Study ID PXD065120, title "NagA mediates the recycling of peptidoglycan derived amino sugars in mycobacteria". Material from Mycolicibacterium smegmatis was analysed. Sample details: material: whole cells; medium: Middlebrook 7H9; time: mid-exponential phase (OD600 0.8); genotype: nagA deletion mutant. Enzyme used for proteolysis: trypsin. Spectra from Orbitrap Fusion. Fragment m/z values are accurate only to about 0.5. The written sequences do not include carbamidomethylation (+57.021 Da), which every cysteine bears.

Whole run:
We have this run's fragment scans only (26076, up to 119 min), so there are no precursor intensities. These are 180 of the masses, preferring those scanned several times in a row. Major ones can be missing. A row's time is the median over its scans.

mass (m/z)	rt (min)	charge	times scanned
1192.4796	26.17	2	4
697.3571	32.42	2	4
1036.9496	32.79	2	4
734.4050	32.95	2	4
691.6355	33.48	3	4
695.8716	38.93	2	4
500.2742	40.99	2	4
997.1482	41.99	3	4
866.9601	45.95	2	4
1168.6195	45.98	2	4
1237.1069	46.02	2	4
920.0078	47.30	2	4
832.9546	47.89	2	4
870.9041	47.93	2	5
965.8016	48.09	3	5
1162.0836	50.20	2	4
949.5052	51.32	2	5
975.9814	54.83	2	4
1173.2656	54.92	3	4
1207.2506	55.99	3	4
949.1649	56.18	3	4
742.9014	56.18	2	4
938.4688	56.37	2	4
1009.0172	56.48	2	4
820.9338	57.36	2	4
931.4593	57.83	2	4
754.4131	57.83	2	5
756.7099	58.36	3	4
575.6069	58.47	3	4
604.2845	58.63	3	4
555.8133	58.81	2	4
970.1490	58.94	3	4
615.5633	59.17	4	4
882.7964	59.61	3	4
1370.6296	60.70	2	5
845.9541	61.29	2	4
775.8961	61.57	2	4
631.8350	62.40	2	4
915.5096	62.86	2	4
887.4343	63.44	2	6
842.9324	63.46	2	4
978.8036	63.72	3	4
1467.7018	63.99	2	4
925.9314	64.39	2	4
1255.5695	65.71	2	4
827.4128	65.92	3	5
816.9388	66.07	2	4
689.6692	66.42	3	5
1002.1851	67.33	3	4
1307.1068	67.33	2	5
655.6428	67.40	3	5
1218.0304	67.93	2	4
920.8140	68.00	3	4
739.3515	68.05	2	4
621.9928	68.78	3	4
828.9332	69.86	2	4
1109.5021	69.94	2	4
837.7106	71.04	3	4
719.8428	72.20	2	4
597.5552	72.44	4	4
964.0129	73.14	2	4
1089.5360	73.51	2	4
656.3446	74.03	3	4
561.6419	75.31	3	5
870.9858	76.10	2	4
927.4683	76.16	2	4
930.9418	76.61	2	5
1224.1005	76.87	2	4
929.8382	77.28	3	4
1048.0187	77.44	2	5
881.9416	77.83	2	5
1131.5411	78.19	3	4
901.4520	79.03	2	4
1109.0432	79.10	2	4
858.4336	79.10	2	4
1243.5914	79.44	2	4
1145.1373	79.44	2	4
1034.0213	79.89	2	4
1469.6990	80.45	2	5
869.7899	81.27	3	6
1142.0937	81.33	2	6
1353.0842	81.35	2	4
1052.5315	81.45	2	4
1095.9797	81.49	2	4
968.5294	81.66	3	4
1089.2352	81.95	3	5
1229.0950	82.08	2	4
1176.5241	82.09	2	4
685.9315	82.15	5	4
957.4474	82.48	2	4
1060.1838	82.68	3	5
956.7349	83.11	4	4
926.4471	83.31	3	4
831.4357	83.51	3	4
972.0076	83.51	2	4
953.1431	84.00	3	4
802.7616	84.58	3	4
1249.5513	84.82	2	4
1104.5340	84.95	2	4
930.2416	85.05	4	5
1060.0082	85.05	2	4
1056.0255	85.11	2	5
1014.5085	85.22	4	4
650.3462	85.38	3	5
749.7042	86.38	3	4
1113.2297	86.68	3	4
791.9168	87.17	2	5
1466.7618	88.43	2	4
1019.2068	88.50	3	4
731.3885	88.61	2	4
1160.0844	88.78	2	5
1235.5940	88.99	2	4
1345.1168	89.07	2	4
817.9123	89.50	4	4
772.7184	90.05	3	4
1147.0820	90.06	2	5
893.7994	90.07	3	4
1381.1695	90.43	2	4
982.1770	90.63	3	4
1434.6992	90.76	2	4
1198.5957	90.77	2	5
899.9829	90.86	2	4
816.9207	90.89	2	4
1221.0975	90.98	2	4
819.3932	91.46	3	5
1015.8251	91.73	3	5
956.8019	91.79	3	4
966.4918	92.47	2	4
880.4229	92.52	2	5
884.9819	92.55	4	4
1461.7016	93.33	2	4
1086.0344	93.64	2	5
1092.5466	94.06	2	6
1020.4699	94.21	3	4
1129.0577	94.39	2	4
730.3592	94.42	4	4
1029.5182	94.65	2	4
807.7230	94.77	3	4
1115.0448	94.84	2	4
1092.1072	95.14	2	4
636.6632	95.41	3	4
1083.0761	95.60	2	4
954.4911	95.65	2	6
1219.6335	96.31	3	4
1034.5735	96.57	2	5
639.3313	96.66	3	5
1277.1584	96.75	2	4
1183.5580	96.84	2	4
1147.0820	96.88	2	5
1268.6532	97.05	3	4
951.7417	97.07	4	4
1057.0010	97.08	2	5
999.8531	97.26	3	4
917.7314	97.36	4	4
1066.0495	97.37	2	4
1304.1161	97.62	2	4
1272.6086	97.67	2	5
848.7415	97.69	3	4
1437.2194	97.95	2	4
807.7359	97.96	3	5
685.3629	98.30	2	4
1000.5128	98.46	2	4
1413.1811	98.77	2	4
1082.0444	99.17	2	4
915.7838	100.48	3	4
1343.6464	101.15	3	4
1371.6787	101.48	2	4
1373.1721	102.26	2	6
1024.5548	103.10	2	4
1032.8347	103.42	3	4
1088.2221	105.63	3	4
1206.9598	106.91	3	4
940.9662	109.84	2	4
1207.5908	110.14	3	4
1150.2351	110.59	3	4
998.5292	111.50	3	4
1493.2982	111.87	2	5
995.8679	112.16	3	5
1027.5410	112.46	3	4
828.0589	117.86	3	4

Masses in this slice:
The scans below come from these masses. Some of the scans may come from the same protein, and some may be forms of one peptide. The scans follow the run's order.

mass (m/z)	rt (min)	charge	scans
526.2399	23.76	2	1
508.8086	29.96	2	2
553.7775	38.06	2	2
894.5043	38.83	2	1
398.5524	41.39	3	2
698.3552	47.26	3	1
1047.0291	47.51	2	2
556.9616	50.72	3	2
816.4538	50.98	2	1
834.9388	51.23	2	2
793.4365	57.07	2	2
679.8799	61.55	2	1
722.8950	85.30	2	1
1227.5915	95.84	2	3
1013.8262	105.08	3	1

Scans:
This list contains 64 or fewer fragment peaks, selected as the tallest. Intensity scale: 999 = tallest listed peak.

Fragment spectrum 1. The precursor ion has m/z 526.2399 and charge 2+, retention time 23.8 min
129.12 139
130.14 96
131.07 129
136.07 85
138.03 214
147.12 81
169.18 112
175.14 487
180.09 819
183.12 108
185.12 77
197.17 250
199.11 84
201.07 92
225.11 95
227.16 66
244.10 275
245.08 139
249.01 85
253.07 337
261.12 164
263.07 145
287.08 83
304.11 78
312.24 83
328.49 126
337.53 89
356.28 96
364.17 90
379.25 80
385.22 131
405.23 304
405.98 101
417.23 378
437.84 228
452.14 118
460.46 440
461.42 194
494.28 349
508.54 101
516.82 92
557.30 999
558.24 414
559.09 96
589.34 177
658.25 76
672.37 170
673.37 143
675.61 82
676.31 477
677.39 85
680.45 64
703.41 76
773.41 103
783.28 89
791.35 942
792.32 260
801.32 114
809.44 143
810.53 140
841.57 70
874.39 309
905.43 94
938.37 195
What each peak is: 175.14: y1 +R | 304.11: y2 +E | 417.23: y3 +L | 589.34: y5 +GD | 676.31: y6 +S | 791.35: y7 +D | 938.37: y8 +M(ox) | 261.12: b2 +IM(ox) | 658.25: y6-H2O | 677.39: y6 13C | 792.32: y7 13C
Proposed sequence: IM(ox)DSGDLER
ID confidence: 0.99
Close rivals: n/a
Protein: Large ribosomal subunit assembly factor BipA (typA, I7G6X1)

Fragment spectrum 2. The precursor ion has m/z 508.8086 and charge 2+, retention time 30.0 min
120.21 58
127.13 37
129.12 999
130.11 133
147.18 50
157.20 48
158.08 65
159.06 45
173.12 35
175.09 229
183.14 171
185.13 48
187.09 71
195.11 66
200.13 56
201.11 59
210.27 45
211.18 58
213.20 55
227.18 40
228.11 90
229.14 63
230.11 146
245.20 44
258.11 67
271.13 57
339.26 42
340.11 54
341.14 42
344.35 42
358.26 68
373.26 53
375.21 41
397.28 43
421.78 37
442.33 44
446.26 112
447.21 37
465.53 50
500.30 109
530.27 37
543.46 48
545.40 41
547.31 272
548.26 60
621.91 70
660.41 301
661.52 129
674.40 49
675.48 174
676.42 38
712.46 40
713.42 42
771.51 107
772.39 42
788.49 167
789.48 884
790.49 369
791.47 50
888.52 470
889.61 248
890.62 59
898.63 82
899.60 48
What each peak is: 175.09: y1 +R | 375.21: y3 +SL | 446.26: y4 +A | 547.31: y5 +T | 660.41: y6 +L | 789.48: y7 +E | 888.52: y8 +V | 228.11: b2 +KV | 157.20: y1-H2O | 158.08: y1-NH3 | 271.13: y2-NH3 | 358.26: y3-NH3 | 530.27: y5-NH3 | 771.51: y7-H2O | 211.18: b2-NH3 | 339.26: b3-H2O | 340.11: b3-NH3 | 712.46: b7-NH3 | 200.13: a2 | 442.33: a4 | 447.21: y4 13C | 548.26: y5 13C | 661.52: y6 13C | 790.49: y7 13C | 889.61: y8 13C
Proposed sequence: KVELTASLR
ID confidence: 0.99
Close rivals: n/a
Protein: Large ribosomal subunit assembly factor BipA (typA, I7G6X1)

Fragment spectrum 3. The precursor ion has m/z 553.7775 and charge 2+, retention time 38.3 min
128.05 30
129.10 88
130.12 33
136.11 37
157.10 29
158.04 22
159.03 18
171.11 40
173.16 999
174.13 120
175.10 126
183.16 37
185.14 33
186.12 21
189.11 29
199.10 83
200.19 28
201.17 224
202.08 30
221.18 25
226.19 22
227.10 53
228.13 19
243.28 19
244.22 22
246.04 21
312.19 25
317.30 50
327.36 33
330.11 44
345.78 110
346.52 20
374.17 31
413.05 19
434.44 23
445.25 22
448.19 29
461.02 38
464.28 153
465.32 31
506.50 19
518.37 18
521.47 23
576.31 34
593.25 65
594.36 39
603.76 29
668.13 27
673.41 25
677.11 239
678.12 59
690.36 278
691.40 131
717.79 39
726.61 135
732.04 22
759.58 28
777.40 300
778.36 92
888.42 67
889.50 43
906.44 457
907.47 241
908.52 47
What each peak is: 175.10: y1 +R | 246.04: y2 +A | 317.30: y3 +A | 464.28: y4 +F | 593.25: y5 +E | 690.36: y6 +P | 345.78: y6^2+ | 777.40: y7 +S | 906.44: y8 +E | 201.17: b2 +SI | 330.11: b3 +E | 157.10: y1-H2O | 576.31: y5-NH3 | 673.41: y6-NH3 | 888.42: y8-H2O | 183.16: b2-H2O | 312.19: b3-H2O | 173.16: a2 | 465.32: y4 13C | 691.40: y6 13C | 778.36: y7 13C | 907.47: y8 13C
Proposed sequence: SIESPEFAAR
ID confidence: 0.99
Close rivals: n/a
Protein: Enoyl-CoA hydratase (MSMEG_4709, A0R1D1)

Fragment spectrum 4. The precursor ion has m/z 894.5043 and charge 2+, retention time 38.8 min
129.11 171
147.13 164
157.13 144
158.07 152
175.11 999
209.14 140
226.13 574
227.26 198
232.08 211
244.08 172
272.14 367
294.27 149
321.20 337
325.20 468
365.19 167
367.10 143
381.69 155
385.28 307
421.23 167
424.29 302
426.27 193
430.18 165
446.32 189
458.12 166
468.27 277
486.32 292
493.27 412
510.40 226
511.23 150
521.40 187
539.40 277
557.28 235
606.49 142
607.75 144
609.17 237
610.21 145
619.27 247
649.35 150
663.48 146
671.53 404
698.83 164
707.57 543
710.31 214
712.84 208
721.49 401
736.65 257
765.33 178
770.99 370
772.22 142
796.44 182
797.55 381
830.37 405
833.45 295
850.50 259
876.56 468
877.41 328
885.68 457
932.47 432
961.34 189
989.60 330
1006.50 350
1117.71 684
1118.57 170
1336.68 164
What each peak is: 147.13: y1 +K | 446.32: y4 +VVT | 671.53: y6 +PQ | 619.27: b5 | 833.45: b7 +LT | 932.47: b8 +V | 989.60: b9 +G | 1117.71: b10 +K | 721.49: b13^2+ +PQV | 770.99: b14^2+ +V | 325.20: b3-H2O | 129.11: a1 or y1-H2O | 885.68: prec-H2O^2+ | 1118.57: b10 13C
Proposed sequence: REGFELTVGKPQVVTK
ID confidence: 0.99
Close rivals: n/a
Protein: Large ribosomal subunit assembly factor BipA (typA, I7G6X1)

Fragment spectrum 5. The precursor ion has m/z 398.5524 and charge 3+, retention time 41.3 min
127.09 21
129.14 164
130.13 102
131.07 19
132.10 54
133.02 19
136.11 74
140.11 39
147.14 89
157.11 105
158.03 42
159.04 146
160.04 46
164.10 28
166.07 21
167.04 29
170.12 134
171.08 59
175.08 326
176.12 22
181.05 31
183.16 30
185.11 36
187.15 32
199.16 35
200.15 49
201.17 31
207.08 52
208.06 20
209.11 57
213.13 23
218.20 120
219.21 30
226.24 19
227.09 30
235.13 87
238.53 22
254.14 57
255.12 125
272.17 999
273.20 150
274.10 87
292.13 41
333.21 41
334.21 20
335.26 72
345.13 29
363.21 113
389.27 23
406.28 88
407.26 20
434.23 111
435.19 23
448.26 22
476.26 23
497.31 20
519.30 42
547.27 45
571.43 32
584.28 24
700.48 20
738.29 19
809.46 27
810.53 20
What each peak is: 175.08: y1 +R | 272.17: y2 +P | 185.11: b2 +IA | 170.12: b4^2+ +GP | 476.26: b5 +H | 547.27: b6 +A | 255.12: y2-NH3 | 157.11: a2 or y1-H2O
Proposed sequence: IAGPHALFDPR
ID confidence: 0.98
Close rivals: n/a
Protein: Enoyl-CoA hydratase (MSMEG_4709, A0R1D1)

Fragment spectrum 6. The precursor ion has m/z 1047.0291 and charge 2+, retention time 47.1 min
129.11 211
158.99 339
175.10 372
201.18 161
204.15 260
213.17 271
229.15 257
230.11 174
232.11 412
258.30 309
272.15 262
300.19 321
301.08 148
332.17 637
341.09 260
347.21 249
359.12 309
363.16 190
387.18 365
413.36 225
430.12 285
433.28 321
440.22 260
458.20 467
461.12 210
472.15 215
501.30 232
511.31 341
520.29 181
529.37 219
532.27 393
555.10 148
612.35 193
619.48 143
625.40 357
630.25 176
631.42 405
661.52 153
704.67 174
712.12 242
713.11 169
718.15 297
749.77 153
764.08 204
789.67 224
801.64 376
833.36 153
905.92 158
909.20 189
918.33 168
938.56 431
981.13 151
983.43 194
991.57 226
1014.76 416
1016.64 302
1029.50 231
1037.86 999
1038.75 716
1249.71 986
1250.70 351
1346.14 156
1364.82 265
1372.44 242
What each peak is: 204.15: y2 +GK | 332.17: y4 +GA | 433.28: y5 +T | 532.27: y6 +V | 631.42: y7 +V | 801.64: y9 +AV | 938.56: y10 +H | 1249.71: y13 +PDV | 625.40: y13^2+ | 1364.82: y14 +D | 158.99: b2 +SA | 258.30: b3 +V | 387.18: b4 +E | 458.20: b5 +A | 529.37: b6 +A | 129.11: y1-H2O | 440.22: b5-H2O | 511.31: b6-H2O | 501.30: a6 | 630.25: a7 | 1037.86: prec-H2O^2+ | 1250.70: y13 13C
Proposed sequence: SAVEAAEADPDVHAVVVTGAGK
ID confidence: 0.99
Close rivals: n/a
Protein: Enoyl-CoA hydratase (MSMEG_4709, A0R1D1)

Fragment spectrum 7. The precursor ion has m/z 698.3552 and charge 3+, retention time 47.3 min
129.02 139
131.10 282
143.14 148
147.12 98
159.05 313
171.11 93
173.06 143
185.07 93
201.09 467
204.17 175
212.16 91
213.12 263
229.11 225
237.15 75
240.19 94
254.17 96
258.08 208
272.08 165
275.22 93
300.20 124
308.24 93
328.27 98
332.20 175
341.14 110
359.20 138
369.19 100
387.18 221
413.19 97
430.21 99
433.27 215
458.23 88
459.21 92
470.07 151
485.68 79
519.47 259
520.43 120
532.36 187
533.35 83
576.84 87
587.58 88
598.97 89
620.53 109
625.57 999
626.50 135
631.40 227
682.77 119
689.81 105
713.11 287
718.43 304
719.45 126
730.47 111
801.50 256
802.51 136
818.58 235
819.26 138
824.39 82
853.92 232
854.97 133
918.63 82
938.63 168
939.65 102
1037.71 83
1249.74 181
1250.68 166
Same neutral mass as scan 6, at another charge and at about the same time. Shared peaks include scan 6's y4, y5, y6, y7, y9, y10, y13 and y13^2+.
What each peak is: 147.12: y1 +K | 204.17: y2 +G | 275.22: y3 +A | 332.20: y4 +G | 433.27: y5 +T | 532.36: y6 +V | 631.40: y7 +V | 730.47: y8 +V | 801.50: y9 +A | 938.63: y10 +H | 1037.71: y11 +V | 519.47: y11^2+ | 576.84: y12^2+ +D | 1249.74: y13 +P | 625.57: y13^2+ | 718.43: y15^2+ +AD | 818.58: y17^2+ +AE | 853.92: y18^2+ +A | 918.63: y19^2+ +E | 159.05: b2 +SA | 387.18: b4 +VE | 458.23: b5 +A | 240.19: b3-H2O | 369.19: b4-H2O | 131.10: a2 | 359.20: a4 | 430.21: a5 | 682.77: y14^2+ or b14^2+ | 533.35: y6 13C | 802.51: y9 13C | 939.65: y10 13C | 1250.68: y13 13C
Proposed sequence: SAVEAAEADPDVHAVVVTGAGK
ID confidence: 0.99
Close rivals: n/a
Protein: Enoyl-CoA hydratase (MSMEG_4709, A0R1D1)

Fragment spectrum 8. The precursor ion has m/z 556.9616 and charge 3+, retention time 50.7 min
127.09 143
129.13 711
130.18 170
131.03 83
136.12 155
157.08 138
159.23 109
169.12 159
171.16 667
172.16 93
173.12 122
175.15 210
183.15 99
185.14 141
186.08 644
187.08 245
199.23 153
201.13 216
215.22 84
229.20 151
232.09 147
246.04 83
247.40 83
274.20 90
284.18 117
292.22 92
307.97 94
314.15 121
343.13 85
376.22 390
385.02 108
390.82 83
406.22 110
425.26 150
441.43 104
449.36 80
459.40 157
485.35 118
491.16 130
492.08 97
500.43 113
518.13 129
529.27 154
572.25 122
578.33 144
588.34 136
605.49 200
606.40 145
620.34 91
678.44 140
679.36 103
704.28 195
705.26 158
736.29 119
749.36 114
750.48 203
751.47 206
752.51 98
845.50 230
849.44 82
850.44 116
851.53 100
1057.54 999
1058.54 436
What each peak is: 175.15: y1 +R | 232.09: y2 +G | 459.40: y4 +VQ | 588.34: y5 +E | 845.50: y7 +AW | 1057.54: y9 +PD | 529.27: y9^2+ | 678.44: y12^2+ +IGK | 199.23: b2 +VV | 314.15: b3 +D | 171.16: a2 | 159.23: immonium W | 1058.54: y9 13C
Proposed sequence: VVDIGKPDAWEVQGR
ID confidence: 0.99
Close rivals: n/a
Protein: Large ribosomal subunit assembly factor BipA (typA, I7G6X1)

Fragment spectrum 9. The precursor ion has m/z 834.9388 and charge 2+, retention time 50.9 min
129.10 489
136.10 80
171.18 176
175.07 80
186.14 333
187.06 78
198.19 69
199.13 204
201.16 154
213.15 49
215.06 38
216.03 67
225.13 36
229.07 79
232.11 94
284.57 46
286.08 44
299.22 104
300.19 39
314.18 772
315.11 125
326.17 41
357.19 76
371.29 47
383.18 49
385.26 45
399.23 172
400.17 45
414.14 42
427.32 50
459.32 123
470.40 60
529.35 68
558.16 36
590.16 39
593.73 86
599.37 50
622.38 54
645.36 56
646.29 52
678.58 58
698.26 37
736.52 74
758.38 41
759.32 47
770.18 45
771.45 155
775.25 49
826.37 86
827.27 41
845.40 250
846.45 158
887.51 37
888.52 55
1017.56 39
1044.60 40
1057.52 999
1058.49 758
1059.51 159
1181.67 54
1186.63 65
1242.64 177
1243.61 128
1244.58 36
Same neutral mass as scan 8, in a different charge state and at about the same time. The peaks in common include that scan's b2, b3, y1, y2, y4, y7, y9 and y9^2+.
What each peak is: 175.07: y1 +R | 232.11: y2 +G | 459.32: y4 +VQ | 845.40: y7 +AWE | 1057.52: y9 +PD | 529.35: y9^2+ | 593.73: y10^2+ +K | 1242.64: y11 +G | 199.13: b2 +VV | 314.18: b3 +D | 427.32: b4 +I | 215.06: y2-NH3 | 171.18: a2 | 286.08: a3 | 399.23: a4 | 846.45: y7 13C | 1058.49: y9 13C | 1243.61: y11 13C
Proposed sequence: VVDIGKPDAWEVQGR
ID confidence: 0.99
Close rivals: n/a
Protein: Large ribosomal subunit assembly factor BipA (typA, I7G6X1)

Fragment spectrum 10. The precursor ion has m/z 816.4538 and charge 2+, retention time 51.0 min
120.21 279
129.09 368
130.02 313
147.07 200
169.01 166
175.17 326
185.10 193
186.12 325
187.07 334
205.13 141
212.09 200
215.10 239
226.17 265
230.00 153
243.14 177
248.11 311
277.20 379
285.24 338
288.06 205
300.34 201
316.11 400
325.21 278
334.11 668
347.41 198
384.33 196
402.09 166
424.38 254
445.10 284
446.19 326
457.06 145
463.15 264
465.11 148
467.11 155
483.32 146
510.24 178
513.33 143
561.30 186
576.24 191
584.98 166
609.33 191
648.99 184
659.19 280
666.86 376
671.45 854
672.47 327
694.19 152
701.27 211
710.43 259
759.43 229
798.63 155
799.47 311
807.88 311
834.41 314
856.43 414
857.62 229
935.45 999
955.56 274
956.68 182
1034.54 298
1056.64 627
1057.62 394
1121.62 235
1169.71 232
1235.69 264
Relative to scan 4, this peptide measures about 156.10 Da lighter. Shared peaks include that scan's y1, y4 and y6. Moved by the same mass: that scan's b5 to 463.15 (b4 here).
What each peak is: 147.07: y1 +K | 248.11: y2 +T | 446.19: y4 +VV | 671.45: y6 +PQ | 799.47: y7 +K | 856.43: y8 +G | 955.56: y9 +V | 1056.64: y10 +T | 1169.71: y11 +L | 187.07: b2 +EG | 334.11: b3 +F | 463.15: b4 +E | 576.24: b5 +L | 129.09: y1-H2O | 169.01: b2-H2O | 316.11: b3-H2O | 445.10: b4-H2O | 659.19: b6-H2O | 807.88: prec-H2O^2+ | 672.47: y6 13C | 857.62: y8 13C | 956.68: y9 13C | 1057.62: y10 13C
Proposed sequence: EGFELTVGKPQVVTK
ID confidence: 0.99
Close rivals: n/a
Protein: Large ribosomal subunit assembly factor BipA (typA, I7G6X1)

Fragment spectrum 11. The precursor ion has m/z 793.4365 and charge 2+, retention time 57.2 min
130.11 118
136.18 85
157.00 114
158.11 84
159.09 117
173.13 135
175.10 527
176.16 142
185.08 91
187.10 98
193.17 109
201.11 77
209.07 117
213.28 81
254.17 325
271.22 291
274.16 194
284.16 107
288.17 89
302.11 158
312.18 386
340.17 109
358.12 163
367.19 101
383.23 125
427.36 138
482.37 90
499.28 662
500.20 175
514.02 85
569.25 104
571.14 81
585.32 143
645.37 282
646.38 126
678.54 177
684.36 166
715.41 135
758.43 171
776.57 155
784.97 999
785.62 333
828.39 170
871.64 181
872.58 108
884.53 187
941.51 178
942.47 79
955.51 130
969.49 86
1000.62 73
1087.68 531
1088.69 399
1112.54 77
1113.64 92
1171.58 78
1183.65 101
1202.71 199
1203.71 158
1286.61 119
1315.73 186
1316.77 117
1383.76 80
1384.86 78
What each peak is: 175.10: y1 +R | 288.17: y2 +I | 645.37: y6 | 758.43: y7 +I | 871.64: y8 +L | 1000.62: y9 +E | 1087.68: y10 +S | 1202.71: y11 +D | 1315.73: y12 +L | 499.28: b4 | 715.41: b6 +SE | 828.39: b7 +L | 941.51: b8 +I | 1112.54: b10 +GN | 254.17: b2-NH3 | 367.19: b3-NH3 | 482.37: b4-NH3 | 569.25: b5-NH3 | 1183.65: a11 | 1383.76: a13 | 271.22: b2 or y2-NH3 | 500.20: b4 13C | 646.38: y6 13C | 872.58: y8 13C | 942.47: b8 13C | 1088.69: y10 13C | 1203.71: y11 13C | 1316.77: y12 13C
Proposed sequence: NRLDSELIGNVSIR
ID confidence: 0.99
Close rivals: n/a
Protein: Large ribosomal subunit assembly factor BipA (typA, I7G6X1)

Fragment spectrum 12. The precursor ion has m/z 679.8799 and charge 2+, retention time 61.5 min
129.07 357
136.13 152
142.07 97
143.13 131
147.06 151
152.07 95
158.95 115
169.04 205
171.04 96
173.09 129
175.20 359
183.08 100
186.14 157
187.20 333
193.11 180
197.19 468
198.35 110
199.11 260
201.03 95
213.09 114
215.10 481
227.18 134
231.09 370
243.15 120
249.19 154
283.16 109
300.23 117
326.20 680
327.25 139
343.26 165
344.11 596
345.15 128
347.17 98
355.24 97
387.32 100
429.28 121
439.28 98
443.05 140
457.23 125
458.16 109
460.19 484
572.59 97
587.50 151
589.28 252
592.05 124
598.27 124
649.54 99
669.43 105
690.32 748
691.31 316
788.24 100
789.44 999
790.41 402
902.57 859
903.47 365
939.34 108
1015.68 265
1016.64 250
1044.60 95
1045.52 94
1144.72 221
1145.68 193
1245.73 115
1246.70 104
What each peak is: 175.20: y1 +R | 460.19: y4 +GVE | 589.28: y5 +E | 690.32: y6 +T | 789.44: y7 +V | 902.57: y8 +L | 1015.68: y9 +L | 1144.72: y10 +E | 1245.73: y11 +T | 215.10: b2 +IT | 344.11: b3 +E | 457.23: b4 +L | 669.43: b6 +LV | 197.19: b2-H2O | 326.20: b3-H2O | 439.28: b4-H2O | 187.20: a2 | 429.28: a4 | 691.31: y6 13C | 790.41: y7 13C | 903.47: y8 13C | 1145.68: y10 13C | 1246.70: y11 13C
Proposed sequence: ITELLVTEGVER
ID confidence: 0.99
Close rivals: n/a
Protein: Large ribosomal subunit assembly factor BipA (typA, I7G6X1)

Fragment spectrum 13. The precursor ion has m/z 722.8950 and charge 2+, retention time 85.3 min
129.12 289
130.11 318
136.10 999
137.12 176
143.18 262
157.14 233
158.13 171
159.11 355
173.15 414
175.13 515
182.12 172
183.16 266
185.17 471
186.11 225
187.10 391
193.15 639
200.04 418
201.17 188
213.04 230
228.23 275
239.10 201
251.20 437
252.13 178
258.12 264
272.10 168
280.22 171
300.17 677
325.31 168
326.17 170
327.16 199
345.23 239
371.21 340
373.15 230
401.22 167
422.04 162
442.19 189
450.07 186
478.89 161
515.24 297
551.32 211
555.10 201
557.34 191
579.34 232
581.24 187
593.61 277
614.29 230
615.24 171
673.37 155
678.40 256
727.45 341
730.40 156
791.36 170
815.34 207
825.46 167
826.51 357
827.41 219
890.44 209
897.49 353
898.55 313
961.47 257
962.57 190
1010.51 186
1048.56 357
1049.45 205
What each peak is: 175.13: y1 +R | 579.34: y4 +EQM(ox) | 678.40: y5 +V | 791.36: y6 +L | 890.44: y7 +V | 961.47: y8 +A | 187.10: b2 +GE | 300.17: b3 +L | 371.21: b4 +A | 157.14: y1-H2O | 159.11: a2 | 272.10: a3 | 962.57: y8 13C
Proposed sequence: GELALAVLVEQM(ox)R
ID confidence: 0.99
Close rivals: n/a
Protein: Large ribosomal subunit assembly factor BipA (typA, I7G6X1)

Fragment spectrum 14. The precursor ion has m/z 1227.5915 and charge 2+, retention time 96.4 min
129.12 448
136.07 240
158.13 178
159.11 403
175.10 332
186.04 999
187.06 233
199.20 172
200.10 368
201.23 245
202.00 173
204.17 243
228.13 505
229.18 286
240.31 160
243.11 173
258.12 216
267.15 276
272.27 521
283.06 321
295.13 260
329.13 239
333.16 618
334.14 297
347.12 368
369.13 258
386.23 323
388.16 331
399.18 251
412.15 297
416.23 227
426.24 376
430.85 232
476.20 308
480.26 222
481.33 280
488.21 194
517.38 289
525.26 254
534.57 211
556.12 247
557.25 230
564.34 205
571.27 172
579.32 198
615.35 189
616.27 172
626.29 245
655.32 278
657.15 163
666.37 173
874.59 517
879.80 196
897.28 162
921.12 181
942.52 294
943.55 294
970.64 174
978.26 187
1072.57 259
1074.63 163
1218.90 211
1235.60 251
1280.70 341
What each peak is: 175.10: y1 +R | 272.27: y2 +P | 386.23: y3 +N | 655.32: y6 +VGI | 942.52: y9 +GMV | 186.04: b2 +GQ | 333.16: b3 +F | 480.26: b4 +F | 579.32: b5 +V | 481.33: y4-H2O | 158.13: a2 or y1-NH3 | 136.07: immonium Y
Proposed sequence: GQFFVEPGQETYEGMVVGINPR
ID confidence: 0.90
Close rivals: n/a
Protein: Large ribosomal subunit assembly factor BipA (typA, I7G6X1)

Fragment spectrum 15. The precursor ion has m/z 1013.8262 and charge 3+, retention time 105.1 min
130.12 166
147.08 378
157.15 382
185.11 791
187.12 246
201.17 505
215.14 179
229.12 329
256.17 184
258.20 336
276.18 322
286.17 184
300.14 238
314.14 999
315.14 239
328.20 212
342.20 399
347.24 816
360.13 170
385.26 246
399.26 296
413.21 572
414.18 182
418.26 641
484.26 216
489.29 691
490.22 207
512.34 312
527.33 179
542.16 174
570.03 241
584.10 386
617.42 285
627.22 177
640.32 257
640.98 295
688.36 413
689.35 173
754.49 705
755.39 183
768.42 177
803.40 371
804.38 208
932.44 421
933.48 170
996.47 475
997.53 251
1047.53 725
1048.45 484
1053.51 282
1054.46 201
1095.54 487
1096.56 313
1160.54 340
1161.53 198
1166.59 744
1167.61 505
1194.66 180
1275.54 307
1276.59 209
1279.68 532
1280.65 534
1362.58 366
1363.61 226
What each peak is: 147.08: y1 +K | 276.18: y2 +E | 347.24: y3 +A | 418.26: y4 +A | 489.29: y5 +A | 617.42: y6 +Q | 688.36: y7 +A | 803.40: y8 +D | 932.44: y9 +E | 1047.53: y10 +D | 1160.54: y11 +L | 1275.54: y12 +D | 1362.58: y13 +S | 185.11: b2 +IA | 314.14: b3 +E | 413.21: b4 +V | 512.34: b5 +V | 1053.51: b10 | 527.33: b10^2+ | 1166.59: b11 +L | 584.10: b11^2+ | 1279.68: b12 +L | 640.32: b12^2+ | 754.49: b14^2+ +LD | 130.12: y1-NH3 | 157.15: a2 | 286.17: a3 | 385.26: a4 | 300.14: b6^2+ or y6-H2O^2+ | 414.18: b4 13C | 490.22: y5 13C | 689.35: y7 13C | 804.38: y8 13C | 933.48: y9 13C | 1048.45: y10 13C | 1161.53: y11 13C | 1167.61: b11 13C | 1276.59: y12 13C | 1280.65: b12 13C
Proposed sequence: IAEVVSDSHDLLLDVASDLDEDAQAAAEK
ID confidence: 0.99
Close rivals: n/a
Protein: Large ribosomal subunit assembly factor BipA (typA, I7G6X1)

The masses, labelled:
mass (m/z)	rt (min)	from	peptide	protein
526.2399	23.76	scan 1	IM(ox)DSGDLER	typA
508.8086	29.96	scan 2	KVELTASLR	typA
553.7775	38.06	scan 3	SIESPEFAAR	Enoyl-CoA hydratase (A0R1D1)
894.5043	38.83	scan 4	REGFELTVGKPQVVTK	typA
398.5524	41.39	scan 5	IAGPHALFDPR	Enoyl-CoA hydratase (A0R1D1)
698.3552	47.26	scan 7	SAVEAAEADPDVHAVVVTGAGK	Enoyl-CoA hydratase (A0R1D1)
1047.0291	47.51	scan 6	SAVEAAEADPDVHAVVVTGAGK	Enoyl-CoA hydratase (A0R1D1)
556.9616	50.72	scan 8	VVDIGKPDAWEVQGR	typA
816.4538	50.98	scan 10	EGFELTVGKPQVVTK	typA
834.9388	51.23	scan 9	VVDIGKPDAWEVQGR	typA
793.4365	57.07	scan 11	NRLDSELIGNVSIR	typA
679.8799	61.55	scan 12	ITELLVTEGVER	typA
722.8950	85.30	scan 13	GELALAVLVEQM(ox)R	typA
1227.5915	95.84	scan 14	GQFFVEPGQETYEGMVVGINPR	typA
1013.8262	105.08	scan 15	IAEVVSDSHDLLLDVASDLDEDAQAAAEK	typA

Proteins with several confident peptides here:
- Scans 1, 2, 4, 8, 9, 10, 11, 12, 13, 14 and 15: 10 peptides of Large ribosomal subunit assembly factor BipA (typA, I7G6X1). These scans cover residues 45-53, 145-173, 276-287, 359-416, 533-554 and 614-622 of its 633 residues.
- Scans 3, 5, 6 and 7: 3 peptides of Enoyl-CoA hydratase (MSMEG_4709, A0R1D1). These scans cover residues 37-58, 117-127 and 234-243 of its 249 residues.